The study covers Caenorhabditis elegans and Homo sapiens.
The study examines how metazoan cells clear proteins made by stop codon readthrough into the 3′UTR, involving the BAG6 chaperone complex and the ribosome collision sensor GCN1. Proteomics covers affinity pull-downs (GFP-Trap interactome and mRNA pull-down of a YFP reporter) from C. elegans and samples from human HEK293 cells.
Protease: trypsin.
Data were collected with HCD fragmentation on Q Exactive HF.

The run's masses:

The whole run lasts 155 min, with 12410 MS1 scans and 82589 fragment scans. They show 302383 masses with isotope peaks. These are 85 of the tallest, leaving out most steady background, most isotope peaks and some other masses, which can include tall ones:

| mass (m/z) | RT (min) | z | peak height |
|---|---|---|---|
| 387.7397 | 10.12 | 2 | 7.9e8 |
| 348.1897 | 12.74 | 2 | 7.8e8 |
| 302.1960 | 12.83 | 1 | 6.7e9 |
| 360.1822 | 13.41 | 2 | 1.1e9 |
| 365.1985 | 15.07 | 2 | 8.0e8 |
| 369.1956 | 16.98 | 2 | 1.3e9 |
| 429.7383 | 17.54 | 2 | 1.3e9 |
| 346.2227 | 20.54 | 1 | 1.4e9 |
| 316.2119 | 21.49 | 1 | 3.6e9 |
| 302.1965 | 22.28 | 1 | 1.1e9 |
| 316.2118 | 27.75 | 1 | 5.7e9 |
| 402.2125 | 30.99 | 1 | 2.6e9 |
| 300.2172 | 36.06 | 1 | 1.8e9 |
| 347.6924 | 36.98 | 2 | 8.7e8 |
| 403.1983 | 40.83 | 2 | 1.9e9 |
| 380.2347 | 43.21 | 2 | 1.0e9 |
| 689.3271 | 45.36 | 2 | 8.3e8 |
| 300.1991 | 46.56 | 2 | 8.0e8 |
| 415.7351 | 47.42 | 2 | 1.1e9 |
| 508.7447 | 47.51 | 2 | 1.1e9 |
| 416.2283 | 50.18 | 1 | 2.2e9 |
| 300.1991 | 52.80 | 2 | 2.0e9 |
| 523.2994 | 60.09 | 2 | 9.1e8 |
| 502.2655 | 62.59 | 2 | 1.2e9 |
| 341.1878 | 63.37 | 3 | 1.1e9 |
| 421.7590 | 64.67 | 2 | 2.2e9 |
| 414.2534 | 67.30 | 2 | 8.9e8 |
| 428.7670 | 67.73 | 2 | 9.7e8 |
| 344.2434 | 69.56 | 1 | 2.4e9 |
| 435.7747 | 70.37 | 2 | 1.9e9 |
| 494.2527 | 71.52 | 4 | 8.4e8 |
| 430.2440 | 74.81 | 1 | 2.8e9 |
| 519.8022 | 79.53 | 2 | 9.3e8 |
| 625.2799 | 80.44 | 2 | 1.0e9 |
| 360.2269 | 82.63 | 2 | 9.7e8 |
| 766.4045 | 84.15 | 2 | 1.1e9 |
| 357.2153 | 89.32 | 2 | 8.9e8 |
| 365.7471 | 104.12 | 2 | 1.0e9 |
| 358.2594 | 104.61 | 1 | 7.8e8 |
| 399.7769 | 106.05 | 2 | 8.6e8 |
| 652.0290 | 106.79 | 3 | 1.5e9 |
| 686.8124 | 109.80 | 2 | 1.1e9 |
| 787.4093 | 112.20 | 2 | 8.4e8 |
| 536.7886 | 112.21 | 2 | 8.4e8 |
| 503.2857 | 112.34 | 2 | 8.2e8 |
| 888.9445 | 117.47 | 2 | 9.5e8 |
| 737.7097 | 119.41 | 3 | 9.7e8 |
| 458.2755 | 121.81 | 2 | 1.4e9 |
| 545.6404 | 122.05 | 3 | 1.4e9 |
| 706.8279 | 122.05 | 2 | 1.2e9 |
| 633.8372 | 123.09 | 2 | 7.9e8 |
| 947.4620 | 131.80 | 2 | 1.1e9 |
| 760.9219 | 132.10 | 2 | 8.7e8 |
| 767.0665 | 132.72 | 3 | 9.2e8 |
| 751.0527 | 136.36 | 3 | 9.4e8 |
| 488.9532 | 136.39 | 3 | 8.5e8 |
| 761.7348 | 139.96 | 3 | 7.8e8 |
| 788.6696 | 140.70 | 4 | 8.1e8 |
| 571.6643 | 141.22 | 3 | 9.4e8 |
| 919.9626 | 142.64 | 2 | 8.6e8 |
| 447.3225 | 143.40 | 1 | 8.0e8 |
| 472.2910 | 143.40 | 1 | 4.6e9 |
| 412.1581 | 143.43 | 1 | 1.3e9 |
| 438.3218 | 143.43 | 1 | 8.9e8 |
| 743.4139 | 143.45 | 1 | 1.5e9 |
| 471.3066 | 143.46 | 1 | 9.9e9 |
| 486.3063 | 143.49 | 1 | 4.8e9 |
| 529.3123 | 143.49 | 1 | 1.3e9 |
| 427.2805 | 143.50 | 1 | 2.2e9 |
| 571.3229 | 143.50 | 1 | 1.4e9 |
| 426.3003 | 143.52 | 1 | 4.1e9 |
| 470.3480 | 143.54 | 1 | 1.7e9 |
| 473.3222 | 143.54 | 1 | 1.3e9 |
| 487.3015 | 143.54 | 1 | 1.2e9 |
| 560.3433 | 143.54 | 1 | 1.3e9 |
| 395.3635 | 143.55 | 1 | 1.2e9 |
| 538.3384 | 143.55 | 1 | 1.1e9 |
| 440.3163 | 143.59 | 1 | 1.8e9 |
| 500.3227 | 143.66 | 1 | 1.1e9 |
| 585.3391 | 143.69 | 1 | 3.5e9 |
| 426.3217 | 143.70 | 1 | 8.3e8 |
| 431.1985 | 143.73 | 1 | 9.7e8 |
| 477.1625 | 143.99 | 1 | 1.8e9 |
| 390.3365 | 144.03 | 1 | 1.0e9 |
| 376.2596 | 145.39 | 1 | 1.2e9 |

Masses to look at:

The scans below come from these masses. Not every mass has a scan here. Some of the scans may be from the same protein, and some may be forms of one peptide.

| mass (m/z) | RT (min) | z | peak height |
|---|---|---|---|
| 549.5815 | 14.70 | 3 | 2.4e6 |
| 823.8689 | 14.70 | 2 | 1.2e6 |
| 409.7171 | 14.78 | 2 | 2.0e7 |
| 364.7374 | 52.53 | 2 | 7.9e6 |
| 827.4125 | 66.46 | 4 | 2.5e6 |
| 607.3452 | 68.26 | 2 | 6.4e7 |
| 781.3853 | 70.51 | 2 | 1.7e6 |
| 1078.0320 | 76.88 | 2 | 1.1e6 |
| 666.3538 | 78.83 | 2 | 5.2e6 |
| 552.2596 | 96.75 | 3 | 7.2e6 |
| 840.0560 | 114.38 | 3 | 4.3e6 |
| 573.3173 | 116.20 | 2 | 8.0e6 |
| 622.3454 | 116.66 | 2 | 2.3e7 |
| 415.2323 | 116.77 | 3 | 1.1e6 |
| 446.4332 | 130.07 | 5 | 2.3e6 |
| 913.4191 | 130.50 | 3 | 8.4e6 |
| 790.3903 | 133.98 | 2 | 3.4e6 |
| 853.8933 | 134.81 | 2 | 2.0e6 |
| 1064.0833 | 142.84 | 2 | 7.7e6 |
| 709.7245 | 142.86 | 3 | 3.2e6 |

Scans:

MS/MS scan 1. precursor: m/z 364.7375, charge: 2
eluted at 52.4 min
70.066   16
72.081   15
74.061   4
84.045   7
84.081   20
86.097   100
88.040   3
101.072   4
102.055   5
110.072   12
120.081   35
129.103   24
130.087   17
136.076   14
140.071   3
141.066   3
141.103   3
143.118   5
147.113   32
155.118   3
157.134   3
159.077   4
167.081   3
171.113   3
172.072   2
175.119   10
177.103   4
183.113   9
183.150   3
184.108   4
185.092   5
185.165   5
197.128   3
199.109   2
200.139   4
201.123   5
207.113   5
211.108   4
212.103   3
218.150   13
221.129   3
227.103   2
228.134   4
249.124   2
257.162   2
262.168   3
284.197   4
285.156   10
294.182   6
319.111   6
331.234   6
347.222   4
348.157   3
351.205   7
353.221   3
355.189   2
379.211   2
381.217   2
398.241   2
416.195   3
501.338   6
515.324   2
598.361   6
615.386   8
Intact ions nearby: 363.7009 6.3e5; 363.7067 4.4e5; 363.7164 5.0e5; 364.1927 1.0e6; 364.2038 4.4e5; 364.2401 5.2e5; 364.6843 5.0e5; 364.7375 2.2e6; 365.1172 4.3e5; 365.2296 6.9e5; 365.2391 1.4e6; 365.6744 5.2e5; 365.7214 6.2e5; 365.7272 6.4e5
Annotated peaks: 84.081 is immonium K-NH3; 86.097 is immonium L/I; 129.103 is y1-H2O; 130.087 is y1-NH3; 143.118 is int(GL-CO); 147.113 is y1; 171.113 is int(GL); 172.072 is int(NG); 200.139 is a2; 201.123 is y2-NH3; 211.108 is b2-NH3; 218.150 is y2; 228.134 is b2; 257.162 is a3; 284.197 is int(GLL); 285.156 is b3; 331.234 is y3; 381.217 is b4-NH3; 398.241 is b4; 501.338 is y5; 598.361 is y6-NH3; 615.386 is y6
Match: LNGLLAK
Estimated confidence: very strong, 98%

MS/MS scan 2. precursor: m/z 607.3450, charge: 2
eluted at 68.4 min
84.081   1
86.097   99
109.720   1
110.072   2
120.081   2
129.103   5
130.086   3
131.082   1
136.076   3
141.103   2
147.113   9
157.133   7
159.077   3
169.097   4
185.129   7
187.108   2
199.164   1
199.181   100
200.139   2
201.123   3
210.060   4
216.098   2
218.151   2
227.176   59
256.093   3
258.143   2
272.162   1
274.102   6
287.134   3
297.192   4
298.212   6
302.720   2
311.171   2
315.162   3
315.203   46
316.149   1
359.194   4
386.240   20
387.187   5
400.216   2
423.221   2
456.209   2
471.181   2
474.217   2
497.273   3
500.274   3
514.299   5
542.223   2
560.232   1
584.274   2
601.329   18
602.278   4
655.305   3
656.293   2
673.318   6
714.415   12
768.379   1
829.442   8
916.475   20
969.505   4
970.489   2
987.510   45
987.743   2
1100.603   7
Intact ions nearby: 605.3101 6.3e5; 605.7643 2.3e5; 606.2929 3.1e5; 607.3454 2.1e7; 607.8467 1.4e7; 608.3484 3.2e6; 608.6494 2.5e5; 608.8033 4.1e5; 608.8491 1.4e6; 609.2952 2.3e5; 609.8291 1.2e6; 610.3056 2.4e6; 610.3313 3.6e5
Annotated peaks: 84.081 is immonium K-NH3; 86.097 is immonium L/I; 129.103 is y1-H2O; 130.086 is y1-NH3; 131.082 is int(AS-CO); 141.103 is int(AP-CO); 147.113 is y1; 157.133 is int(LA-CO); 159.077 is int(AS); 169.097 is int(AP); 185.129 is int(LA); 199.181 is a2; 200.139 is y2-H2O; 201.123 is y2-NH3; 216.098 is int(SQ); 218.151 is y2; 227.176 is b2; 256.093 is int(ASD-H2O); 272.162 is int(LAS); 274.102 is int(ASD); 287.134 is int(SQA); 297.192 is y3-H2O; 298.212 is b3; 315.203 is y3; 316.149 is int(SDL); 386.240 is y4; 387.187 is int(LASD); 497.273 is y5-NH3; 500.274 is b5; 514.299 is y5; 601.329 is y6; 714.415 is y7; 829.442 is y8; 916.475 is y9; 969.505 is y10-H2O; 970.489 is y10-NH3; 987.510 is y10; 1100.603 is y11
Match: ILASDLSQAPAK
Estimated confidence: very strong, 99%

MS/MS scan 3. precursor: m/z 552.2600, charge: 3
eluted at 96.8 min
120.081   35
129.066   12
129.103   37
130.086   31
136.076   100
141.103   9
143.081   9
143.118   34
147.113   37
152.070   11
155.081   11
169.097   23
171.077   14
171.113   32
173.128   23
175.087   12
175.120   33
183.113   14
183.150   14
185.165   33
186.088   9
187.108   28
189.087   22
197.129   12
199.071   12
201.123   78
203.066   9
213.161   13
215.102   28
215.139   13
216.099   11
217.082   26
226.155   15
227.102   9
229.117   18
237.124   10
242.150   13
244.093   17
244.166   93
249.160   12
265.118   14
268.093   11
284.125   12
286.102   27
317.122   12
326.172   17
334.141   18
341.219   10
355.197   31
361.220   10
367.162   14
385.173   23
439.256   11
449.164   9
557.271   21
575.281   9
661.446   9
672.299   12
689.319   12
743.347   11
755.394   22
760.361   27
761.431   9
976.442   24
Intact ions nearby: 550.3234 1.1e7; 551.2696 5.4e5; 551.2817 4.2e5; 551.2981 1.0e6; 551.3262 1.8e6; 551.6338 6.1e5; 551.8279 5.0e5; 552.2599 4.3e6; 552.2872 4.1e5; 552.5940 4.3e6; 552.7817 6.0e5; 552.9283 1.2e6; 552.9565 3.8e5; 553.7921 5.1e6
Annotated peaks: nothing assigned
Match: unknown

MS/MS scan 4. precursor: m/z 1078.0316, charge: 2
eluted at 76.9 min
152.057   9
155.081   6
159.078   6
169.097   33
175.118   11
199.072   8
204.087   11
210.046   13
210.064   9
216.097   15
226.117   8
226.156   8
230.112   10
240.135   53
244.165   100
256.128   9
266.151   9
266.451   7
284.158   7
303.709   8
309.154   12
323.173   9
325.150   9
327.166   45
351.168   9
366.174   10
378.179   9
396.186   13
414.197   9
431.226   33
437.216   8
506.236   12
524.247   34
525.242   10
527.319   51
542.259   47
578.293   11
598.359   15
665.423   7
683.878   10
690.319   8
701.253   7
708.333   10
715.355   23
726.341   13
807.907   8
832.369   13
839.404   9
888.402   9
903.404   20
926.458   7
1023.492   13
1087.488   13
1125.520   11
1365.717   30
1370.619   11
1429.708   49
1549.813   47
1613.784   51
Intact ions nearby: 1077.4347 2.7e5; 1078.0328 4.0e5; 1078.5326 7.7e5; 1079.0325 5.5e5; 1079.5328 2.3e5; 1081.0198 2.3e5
Annotated peaks: 159.078 is int(AS); 169.097 is b2; 216.097 is int(SQ); 226.117 is int(QP); 226.156 is y2-H2O; 230.112 is int(AAS); 240.135 is b3; 244.165 is y2; 256.128 is int(APS); 266.151 is int(PPA); 284.158 is int(PSV); 309.154 is b4-H2O; 327.166 is b4; 396.186 is b5-H2O; 414.197 is b5; 524.247 is b6-H2O; 527.319 is y5; 542.259 is b6; 578.293 is int(PSPPAQ); 598.359 is y6; 708.333 is b8-H2O; 715.355 is y13²⁺; 726.341 is b8; 903.404 is b10-NH3; 1365.717 is y13-CH4SO; 1429.708 is y13; 1613.784 is y15
Match: PAASSQPSPPAQM[Oxidation]YQAPSVPK
Estimated confidence: strong, 85%

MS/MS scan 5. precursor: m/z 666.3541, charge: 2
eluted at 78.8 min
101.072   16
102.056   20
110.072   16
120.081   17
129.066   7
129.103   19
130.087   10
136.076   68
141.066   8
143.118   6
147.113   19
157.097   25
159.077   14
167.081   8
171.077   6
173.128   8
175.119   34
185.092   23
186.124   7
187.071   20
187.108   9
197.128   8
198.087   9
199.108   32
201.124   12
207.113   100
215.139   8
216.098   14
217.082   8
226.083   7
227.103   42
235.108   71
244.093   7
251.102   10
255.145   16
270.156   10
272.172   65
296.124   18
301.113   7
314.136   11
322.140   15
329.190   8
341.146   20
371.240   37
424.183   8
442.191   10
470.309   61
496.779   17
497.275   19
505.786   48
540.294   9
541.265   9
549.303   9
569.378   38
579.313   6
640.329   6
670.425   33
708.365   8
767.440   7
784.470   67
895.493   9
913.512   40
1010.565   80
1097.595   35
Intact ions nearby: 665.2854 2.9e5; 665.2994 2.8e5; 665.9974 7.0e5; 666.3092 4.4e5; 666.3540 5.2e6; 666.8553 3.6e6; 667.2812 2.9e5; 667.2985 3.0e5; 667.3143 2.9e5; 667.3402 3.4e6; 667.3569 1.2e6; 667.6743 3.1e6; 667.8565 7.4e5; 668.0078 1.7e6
Annotated peaks: 102.056 is immonium E; 136.076 is immonium Y; 157.097 is int(SP-CO); 167.081 is int(SP-H2O); 173.128 is int(TV-CO); 175.119 is y1; 185.092 is int(SP); 197.128 is int(VP); 198.087 is int(NT-H2O); 199.108 is int(PE-CO); 201.124 is int(TV); 207.113 is a2; 216.098 is int(NT); 226.083 is int(EN-H2O); 227.103 is int(PE); 235.108 is b2; 244.093 is int(EN); 251.102 is int(YS); 255.145 is y2-NH3; 272.172 is y2; 296.124 is int(SPE-H2O); 314.136 is int(SPE); 322.140 is b3; 341.146 is int(PEN); 371.240 is y3; 442.191 is int(PENT); 470.309 is y4; 496.779 is y9-H2O²⁺; 497.275 is y9-NH3²⁺; 505.786 is y9²⁺; 540.294 is y10-H2O²⁺; 541.265 is int(PENTV); 549.303 is y10²⁺; 569.378 is y5; 640.329 is int(PENTVV); 670.425 is y6; 767.440 is y7-NH3; 784.470 is y7; 895.493 is y8-H2O; 913.512 is y8; 1010.565 is y9; 1097.595 is y10
Match: AYSPENTVVVPR
Estimated confidence: very strong, 99%

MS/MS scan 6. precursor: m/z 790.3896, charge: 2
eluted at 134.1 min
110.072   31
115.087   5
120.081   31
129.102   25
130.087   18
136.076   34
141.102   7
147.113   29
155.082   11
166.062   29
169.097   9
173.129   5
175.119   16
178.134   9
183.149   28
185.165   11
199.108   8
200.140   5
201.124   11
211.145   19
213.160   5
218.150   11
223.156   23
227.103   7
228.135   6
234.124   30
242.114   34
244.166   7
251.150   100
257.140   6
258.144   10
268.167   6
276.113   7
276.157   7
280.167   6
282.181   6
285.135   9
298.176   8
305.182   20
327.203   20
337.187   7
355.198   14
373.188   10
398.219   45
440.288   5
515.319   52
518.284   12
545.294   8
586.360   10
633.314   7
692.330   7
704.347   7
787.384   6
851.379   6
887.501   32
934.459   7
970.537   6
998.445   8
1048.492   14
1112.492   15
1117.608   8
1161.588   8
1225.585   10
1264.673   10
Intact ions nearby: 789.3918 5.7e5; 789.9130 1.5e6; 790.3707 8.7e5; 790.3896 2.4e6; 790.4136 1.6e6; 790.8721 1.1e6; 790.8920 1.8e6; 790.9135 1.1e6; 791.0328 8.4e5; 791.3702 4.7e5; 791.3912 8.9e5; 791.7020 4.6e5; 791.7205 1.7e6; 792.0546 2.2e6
Annotated peaks: 120.081 is immonium F; 129.102 is y1-H2O; 130.087 is y1-NH3; 147.113 is y1; 242.114 is b3; 258.144 is y2-H2O; 268.167 is int(GPL); 276.157 is y2; 327.203 is a4; 337.187 is b4-H2O; 355.198 is b4; 518.284 is y4; 633.314 is y5; 704.347 is y6; 787.384 is y7-CH4SO; 851.379 is y7; 934.459 is y8-CH4SO; 998.445 is y8; 1048.492 is y9-CH4SO; 1112.492 is y9; 1161.588 is y10-CH4SO; 1225.585 is y10
Match: SGPLLNFM[Oxidation]ADLEEK
Estimated confidence: very strong, 99%
Likely co-fragmented peptide: LHFFM[Oxidation]PGFAPLSAK/2 at m/z 789.91, with 218.150 is y2; 251.150 is b2; 305.182 is y3; 398.219 is b3; 515.319 is y5; 586.360 is y6; 887.501 is y9

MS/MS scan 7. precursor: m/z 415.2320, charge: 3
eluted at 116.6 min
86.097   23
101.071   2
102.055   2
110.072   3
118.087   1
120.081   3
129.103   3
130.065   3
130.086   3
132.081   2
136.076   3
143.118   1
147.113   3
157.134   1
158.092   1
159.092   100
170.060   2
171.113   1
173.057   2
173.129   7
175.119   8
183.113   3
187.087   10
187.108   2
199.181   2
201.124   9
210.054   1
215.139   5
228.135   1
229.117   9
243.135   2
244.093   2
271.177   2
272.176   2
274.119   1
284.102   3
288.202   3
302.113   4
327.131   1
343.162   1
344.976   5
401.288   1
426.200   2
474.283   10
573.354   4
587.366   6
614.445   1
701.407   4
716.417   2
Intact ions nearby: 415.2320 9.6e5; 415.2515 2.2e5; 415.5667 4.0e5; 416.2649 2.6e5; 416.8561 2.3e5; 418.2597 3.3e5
Annotated peaks: 86.097 is immonium L/I; 143.118 is int(AV-CO); 158.092 is y1-NH3; 159.092 is immonium W; 171.113 is int(AV); 173.057 is int(DG); 173.129 is a2; 175.119 is y1; 183.113 is b2-H2O; 201.124 is b2; 228.135 is int(GAV); 244.093 is int(DGA); 271.177 is y2-NH3; 288.202 is y2; 343.162 is int(VDGA); 426.200 is b5-H2O; 474.283 is y3; 573.354 is y4; 701.407 is y6
Match: TVDGAVGAVWLR
Estimated confidence: very strong, 99%

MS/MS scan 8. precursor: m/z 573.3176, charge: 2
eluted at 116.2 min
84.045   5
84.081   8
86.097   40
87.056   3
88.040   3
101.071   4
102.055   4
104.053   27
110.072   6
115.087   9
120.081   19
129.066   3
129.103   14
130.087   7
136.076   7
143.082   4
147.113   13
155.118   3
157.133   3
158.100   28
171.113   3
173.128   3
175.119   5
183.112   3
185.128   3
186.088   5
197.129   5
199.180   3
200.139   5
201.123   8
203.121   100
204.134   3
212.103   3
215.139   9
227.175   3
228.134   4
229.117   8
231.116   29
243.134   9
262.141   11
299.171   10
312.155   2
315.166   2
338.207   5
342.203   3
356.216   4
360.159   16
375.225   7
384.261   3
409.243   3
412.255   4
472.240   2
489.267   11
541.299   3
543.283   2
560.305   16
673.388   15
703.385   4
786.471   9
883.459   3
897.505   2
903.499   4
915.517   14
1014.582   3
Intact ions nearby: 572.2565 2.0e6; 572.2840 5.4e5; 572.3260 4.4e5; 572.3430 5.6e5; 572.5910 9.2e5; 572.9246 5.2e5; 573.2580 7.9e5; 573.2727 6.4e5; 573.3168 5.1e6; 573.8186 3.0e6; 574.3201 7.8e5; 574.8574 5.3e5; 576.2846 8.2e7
Annotated peaks: 84.045 is immonium E-H2O; 84.081 is immonium K-NH3; 86.097 is immonium L/I; 87.056 is immonium N; 88.040 is immonium D; 102.055 is immonium E; 104.053 is immonium M; 129.103 is y1-H2O; 130.087 is y1-NH3; 147.113 is y1; 157.133 is int(LA-CO); 185.128 is int(LA); 186.088 is int(AN); 199.180 is int(IL-CO); 200.139 is int(NI-CO); 201.123 is int(VE-CO); 203.121 is a2; 215.139 is int(EI-CO); 227.175 is int(IL); 228.134 is int(NI); 229.117 is int(VE); 231.116 is b2; 243.134 is int(EI); 262.141 is y2; 299.171 is int(LAN); 338.207 is int(EIL-H2O); 342.203 is int(VEI); 356.216 is int(EIL); 360.159 is b3; 375.225 is y3; 412.255 is int(ILAN); 472.240 is y4-NH3; 489.267 is y4; 543.283 is y5-NH3; 560.305 is y5; 673.388 is y6; 786.471 is y7; 897.505 is y8-H2O; 915.517 is y8; 1014.582 is y9
Match: MVEILANIDK
Estimated confidence: very strong, 99%

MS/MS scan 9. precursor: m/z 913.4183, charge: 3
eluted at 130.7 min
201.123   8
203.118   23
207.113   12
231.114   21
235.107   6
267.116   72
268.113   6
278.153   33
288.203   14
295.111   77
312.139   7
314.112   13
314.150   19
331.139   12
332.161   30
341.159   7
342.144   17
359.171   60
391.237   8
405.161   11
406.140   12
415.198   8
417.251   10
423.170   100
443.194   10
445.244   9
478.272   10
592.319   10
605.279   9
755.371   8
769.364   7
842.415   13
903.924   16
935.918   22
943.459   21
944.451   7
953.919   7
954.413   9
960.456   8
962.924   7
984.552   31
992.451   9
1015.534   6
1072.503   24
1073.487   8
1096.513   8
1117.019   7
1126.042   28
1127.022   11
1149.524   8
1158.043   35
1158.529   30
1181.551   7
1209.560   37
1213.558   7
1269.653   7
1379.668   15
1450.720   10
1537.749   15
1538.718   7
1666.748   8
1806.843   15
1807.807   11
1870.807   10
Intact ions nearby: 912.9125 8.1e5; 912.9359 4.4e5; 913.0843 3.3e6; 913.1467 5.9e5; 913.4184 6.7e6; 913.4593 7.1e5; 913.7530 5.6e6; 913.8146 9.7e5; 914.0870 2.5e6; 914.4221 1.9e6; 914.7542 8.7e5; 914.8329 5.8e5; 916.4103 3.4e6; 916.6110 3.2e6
Annotated peaks: 359.171 is y6²⁺; 605.279 is b5; 1072.503 is b9; 1209.560 is b10
Match: SRHHSSSRHHSGWEGHTGGYQGHR selected as M+1
Estimated confidence: weak, 60%

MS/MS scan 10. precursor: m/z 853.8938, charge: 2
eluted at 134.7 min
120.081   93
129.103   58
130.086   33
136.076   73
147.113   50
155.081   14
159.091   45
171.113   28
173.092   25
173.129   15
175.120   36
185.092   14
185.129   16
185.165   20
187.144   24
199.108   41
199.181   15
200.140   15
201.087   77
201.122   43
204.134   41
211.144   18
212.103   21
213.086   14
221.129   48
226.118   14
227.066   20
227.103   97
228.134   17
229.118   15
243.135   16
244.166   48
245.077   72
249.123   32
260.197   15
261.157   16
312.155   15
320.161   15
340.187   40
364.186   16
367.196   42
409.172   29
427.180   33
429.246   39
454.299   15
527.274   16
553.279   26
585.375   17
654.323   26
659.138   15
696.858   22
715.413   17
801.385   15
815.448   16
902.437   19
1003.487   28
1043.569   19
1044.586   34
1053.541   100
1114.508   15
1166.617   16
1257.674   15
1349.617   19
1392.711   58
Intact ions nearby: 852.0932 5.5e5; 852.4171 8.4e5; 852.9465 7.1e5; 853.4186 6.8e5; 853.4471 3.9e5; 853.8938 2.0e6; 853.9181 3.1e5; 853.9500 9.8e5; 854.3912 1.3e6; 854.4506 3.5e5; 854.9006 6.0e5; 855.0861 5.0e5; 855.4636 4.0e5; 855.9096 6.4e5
Annotated peaks: nothing assigned
Match: none found

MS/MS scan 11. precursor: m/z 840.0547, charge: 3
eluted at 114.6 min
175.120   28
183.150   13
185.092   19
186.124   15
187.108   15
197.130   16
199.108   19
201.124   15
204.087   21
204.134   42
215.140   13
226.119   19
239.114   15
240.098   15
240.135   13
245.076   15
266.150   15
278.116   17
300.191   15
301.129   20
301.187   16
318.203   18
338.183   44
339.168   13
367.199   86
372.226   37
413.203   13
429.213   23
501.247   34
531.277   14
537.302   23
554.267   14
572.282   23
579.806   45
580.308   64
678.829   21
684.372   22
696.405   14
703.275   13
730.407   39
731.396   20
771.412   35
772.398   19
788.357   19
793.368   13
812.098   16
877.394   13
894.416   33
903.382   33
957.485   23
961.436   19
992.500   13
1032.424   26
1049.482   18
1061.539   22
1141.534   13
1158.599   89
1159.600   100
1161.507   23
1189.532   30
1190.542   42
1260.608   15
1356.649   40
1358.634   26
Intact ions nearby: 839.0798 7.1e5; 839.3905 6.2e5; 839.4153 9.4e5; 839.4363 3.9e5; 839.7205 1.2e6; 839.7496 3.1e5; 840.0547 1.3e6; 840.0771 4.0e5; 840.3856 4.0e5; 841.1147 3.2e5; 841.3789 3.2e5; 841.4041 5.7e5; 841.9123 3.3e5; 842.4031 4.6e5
Annotated peaks: 186.124 is y2-H2O; 187.108 is y2-NH3; 201.124 is b2; 204.134 is y2; 338.183 is b3; 367.199 is y3; 501.247 is b4; 537.302 is y5; 554.267 is b5-H2O; 572.282 is b5; 678.829 is y12²⁺; 684.372 is y6; 771.412 is y7; 788.357 is b7; 903.382 is b8; 957.485 is y8; 1032.424 is b9; 1141.534 is y10-NH3; 1356.649 is y12
Match: VTHYATDDEQPTSNWSFGIYGK selected as M+2
Estimated confidence: very strong, 99%

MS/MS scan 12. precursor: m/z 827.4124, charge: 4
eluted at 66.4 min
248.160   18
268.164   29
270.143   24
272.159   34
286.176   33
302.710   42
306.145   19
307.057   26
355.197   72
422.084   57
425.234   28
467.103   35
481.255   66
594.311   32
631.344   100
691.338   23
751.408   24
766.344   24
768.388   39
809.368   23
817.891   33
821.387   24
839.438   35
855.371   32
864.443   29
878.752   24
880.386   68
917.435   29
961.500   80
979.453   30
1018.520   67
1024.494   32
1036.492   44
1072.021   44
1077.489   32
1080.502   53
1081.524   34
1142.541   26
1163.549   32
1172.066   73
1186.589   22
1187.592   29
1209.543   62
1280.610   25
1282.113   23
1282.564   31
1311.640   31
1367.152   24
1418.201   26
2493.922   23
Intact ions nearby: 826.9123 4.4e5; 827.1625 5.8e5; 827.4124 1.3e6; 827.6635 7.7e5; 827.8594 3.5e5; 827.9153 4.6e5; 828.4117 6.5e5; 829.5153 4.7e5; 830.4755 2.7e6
Annotated peaks: nothing assigned
Match: unknown

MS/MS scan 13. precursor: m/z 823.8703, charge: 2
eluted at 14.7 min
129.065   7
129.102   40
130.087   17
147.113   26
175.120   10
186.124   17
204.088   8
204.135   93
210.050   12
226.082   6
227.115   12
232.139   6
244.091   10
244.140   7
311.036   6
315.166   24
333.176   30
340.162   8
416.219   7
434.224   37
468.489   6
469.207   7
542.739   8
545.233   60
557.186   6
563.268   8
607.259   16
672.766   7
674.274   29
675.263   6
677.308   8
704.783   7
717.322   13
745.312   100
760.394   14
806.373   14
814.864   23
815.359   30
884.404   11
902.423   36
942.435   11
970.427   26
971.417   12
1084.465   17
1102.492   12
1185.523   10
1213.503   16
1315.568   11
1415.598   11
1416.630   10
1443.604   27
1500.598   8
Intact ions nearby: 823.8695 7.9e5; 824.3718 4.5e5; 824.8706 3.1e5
Annotated peaks: 129.102 is y1-H2O; 130.087 is y1-NH3; 147.113 is y1; 186.124 is y2-H2O; 204.135 is y2; 226.082 is int(NE-H2O); 227.115 is b2-NH3; 244.091 is int(NE); 244.140 is b2; 315.166 is y3-H2O; 333.176 is y3; 340.162 is int(PQN); 416.219 is y4-H2O; 434.224 is y4; 469.207 is int(PQNE); 542.739 is b10²⁺; 545.233 is b5; 563.268 is y5; 607.259 is b11²⁺; 674.274 is b6; 677.308 is y6; 717.322 is a7; 745.312 is b7; 814.864 is prec-H2O²⁺; 815.359 is prec-NH3²⁺; 884.404 is y8-H2O; 902.423 is y8; 970.427 is b9; 1084.465 is b10; 1102.492 is y10; 1213.503 is b11; 1415.598 is a13; 1443.604 is b13
Match: SREGDEAPQNETEGK
Estimated confidence: very strong, 99%

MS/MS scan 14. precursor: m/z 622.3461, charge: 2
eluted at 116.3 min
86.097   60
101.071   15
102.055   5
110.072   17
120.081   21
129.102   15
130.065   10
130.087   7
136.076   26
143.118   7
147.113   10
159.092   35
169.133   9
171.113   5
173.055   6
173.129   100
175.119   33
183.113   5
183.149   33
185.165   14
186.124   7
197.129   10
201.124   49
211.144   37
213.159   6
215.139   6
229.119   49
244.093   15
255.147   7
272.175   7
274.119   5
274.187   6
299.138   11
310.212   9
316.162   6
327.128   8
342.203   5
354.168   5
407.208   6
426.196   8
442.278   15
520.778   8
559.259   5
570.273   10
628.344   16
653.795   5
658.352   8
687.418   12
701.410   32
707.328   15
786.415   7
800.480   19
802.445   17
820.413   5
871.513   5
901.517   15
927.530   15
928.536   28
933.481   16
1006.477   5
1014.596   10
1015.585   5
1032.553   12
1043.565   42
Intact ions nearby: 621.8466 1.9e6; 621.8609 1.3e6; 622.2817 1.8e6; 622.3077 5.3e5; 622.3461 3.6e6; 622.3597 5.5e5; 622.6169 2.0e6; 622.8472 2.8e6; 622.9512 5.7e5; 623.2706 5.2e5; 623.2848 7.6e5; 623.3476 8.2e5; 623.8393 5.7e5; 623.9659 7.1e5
The same neutral mass as scan 7, at another charge and at about the same time. Shared peaks include that scan's b2, y1 and y6.
Annotated peaks: 86.097 is immonium L/I; 143.118 is int(AV-CO); 159.092 is immonium W; 171.113 is int(AV); 173.055 is int(DG); 173.129 is a2; 175.119 is y1; 183.113 is b2-H2O; 201.124 is b2; 244.093 is int(DGA); 426.196 is b5-H2O; 701.410 is y6; 800.480 is y7; 871.513 is y8; 928.536 is y9; 1043.565 is y10
Match: TVDGAVGAVWLR
Estimated confidence: very strong, 99%
Likely co-fragmented peptide: GSDWLGDQDAIHYMTR/3 at m/z 622.28, with 407.208 is y3; 570.273 is y4; 707.328 is y5; 820.413 is y6; 1006.477 is y8

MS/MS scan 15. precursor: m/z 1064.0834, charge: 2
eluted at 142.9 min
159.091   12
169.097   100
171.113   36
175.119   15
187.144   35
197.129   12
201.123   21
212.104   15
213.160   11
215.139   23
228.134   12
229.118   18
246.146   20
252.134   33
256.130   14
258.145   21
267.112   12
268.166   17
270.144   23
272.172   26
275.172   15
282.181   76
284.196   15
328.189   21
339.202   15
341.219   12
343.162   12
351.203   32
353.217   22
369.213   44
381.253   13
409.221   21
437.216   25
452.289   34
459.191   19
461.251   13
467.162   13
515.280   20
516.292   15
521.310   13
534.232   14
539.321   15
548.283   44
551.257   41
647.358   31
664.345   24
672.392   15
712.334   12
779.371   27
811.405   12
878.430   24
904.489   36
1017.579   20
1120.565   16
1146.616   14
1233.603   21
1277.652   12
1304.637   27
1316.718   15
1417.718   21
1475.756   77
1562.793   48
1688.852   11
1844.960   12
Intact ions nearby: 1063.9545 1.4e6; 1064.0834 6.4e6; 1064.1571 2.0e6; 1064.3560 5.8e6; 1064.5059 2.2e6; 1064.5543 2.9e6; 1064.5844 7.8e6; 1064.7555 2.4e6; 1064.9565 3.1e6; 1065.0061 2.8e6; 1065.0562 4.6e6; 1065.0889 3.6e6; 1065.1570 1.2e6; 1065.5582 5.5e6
Annotated peaks: 159.091 is immonium W; 171.113 is b2; 258.145 is y2-NH3; 275.172 is y2; 282.181 is int(ALP); 284.196 is b3; 353.217 is int(ALPA); 369.213 is int(PALS); 381.253 is b4; 452.289 is b5; 459.191 is int(PTME); 461.251 is y3; 548.283 is y4; 647.358 is y5; 904.489 is y8; 1017.579 is y9; 1146.616 is y10; 1277.652 is y11; 1475.756 is y13; 1562.793 is y14
Match: VALPALSPTMELGTVVSWQK
Estimated confidence: very strong, 99%

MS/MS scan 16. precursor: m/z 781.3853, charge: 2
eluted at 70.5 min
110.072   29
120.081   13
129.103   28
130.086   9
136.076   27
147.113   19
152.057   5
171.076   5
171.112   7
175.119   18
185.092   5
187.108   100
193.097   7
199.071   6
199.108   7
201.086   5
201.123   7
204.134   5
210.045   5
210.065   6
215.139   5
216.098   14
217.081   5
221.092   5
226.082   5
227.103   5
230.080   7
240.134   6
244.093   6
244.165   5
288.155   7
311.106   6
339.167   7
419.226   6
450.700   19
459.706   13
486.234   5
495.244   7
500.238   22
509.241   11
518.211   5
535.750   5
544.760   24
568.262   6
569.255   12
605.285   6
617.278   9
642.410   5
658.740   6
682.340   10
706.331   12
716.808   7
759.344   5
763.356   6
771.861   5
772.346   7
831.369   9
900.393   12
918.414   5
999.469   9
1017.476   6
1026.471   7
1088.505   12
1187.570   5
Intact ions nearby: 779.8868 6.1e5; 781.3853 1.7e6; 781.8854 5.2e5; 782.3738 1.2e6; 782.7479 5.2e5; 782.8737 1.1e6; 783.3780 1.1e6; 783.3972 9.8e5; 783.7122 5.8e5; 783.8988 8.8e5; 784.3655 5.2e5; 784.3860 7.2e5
Annotated peaks: 110.072 is immonium H; 171.112 is int(VA); 187.108 is y2; 199.108 is int(TP); 216.098 is a2; 226.082 is b2-H2O; 244.093 is b2; 288.155 is y3; 450.700 is b8-H2O²⁺; 459.706 is b8²⁺; 500.238 is b9-H2O²⁺; 509.241 is b9²⁺; 518.211 is b4; 535.750 is b10-H2O²⁺; 544.760 is b10²⁺; 617.278 is b5; 831.369 is b7; 900.393 is b8-H2O; 918.414 is b8; 999.469 is b9-H2O; 1017.476 is b9; 1088.505 is b10; 1187.570 is b11
Match: ENHHVDVSVAVSTPA
Estimated confidence: very strong, 99%

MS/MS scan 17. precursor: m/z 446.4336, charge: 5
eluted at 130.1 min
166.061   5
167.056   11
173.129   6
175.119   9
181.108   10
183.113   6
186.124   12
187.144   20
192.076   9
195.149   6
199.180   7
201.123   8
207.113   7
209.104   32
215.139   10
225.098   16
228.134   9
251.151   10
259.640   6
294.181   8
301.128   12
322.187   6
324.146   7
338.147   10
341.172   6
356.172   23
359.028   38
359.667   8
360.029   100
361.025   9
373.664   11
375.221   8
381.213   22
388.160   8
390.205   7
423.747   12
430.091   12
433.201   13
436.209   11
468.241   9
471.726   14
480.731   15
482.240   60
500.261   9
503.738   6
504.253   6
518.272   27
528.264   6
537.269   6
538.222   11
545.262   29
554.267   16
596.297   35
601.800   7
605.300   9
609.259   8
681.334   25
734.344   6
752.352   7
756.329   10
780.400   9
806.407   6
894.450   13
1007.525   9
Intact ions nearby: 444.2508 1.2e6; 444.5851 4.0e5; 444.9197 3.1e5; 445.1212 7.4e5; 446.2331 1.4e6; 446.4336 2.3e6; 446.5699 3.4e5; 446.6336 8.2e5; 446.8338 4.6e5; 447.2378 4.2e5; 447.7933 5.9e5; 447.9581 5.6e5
Annotated peaks: 259.640 is y4²⁺; 294.181 is y2; 322.187 is int(AHI); 341.172 is y5²⁺; 356.172 is b3; 381.213 is y3; 388.160 is int(YHS); 500.261 is y4-H2O; 503.738 is b9²⁺; 518.272 is y4; 545.262 is b10-H2O²⁺; 554.267 is b10²⁺; 601.800 is b11-H2O²⁺; 681.334 is y5; 756.329 is b7; 780.400 is y6; 894.450 is y7; 1007.525 is y8
Match: FAHIDGDHLTLLNVYHSFK selected as M+1
Estimated confidence: very strong, 99%

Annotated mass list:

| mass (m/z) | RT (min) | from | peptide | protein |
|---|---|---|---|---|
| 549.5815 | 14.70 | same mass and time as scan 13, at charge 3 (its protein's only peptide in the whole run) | SREGDEAPQNETEGK | aat-1 (rests on one peptide) |
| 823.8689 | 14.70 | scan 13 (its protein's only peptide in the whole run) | SREGDEAPQNETEGK | aat-1 (rests on one peptide) |
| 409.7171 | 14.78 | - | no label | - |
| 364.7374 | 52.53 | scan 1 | LNGLLAK | dlat-1 |
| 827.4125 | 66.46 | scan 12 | no label | - |
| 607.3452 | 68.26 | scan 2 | ILASDLSQAPAK | dlat-1 |
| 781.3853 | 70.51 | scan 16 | ENHHVDVSVAVSTPA | dlat-1 |
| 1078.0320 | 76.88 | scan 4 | PAASSQPSPPAQM[Oxidation]YQAPSVPK | dlat-1 |
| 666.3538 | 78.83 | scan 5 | AYSPENTVVVPR | Polysaccharide biosynthesis domain-containing protein (Q9XWK2) |
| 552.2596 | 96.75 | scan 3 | no label | - |
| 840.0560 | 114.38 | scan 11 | VTHYATDDEQPTSNWSFGIYGK selected as M+2 | BTB domain-containing protein (Q9XUR6) |
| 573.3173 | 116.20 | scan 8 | MVEILANIDK | BTB domain-containing protein (Q9XUR6) |
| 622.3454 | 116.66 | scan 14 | TVDGAVGAVWLR | dlat-1 |
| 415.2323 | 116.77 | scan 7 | TVDGAVGAVWLR | dlat-1 |
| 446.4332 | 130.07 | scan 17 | FAHIDGDHLTLLNVYHSFK selected as M+1 | ddx-15 |
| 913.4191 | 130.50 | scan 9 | SRHHSSSRHHSGWEGHTGGYQGHR selected as M+1 (uncertain) | pat-12, if the peptide is right |
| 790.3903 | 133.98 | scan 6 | SGPLLNFM[Oxidation]ADLEEK | BTB domain-containing protein (Q9XUR6) |
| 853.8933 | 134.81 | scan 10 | no label | - |
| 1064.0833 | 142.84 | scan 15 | VALPALSPTMELGTVVSWQK | dlat-1 |
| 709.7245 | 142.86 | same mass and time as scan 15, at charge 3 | VALPALSPTMELGTVVSWQK | dlat-1 |

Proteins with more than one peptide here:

- Scans 1, 2, 4, 7, 14, 15 and 16: 6 peptides of Dihydrolipoyllysine-residue acetyltransferase component of pyruvate dehydrogenase complex, mitochondrial (dlat-1, Q19749). These scans cover residues 80-99, 188-208, 249-260, 319-325, 365-379 and 482-493 of its 507 residues.
- Scans 6, 8 and 11: 3 peptides of BTB domain-containing protein (CELE_T05E12.3, Q9XUR6). These scans cover residues 148-157, 198-219 and 228-241 of its 261 residues.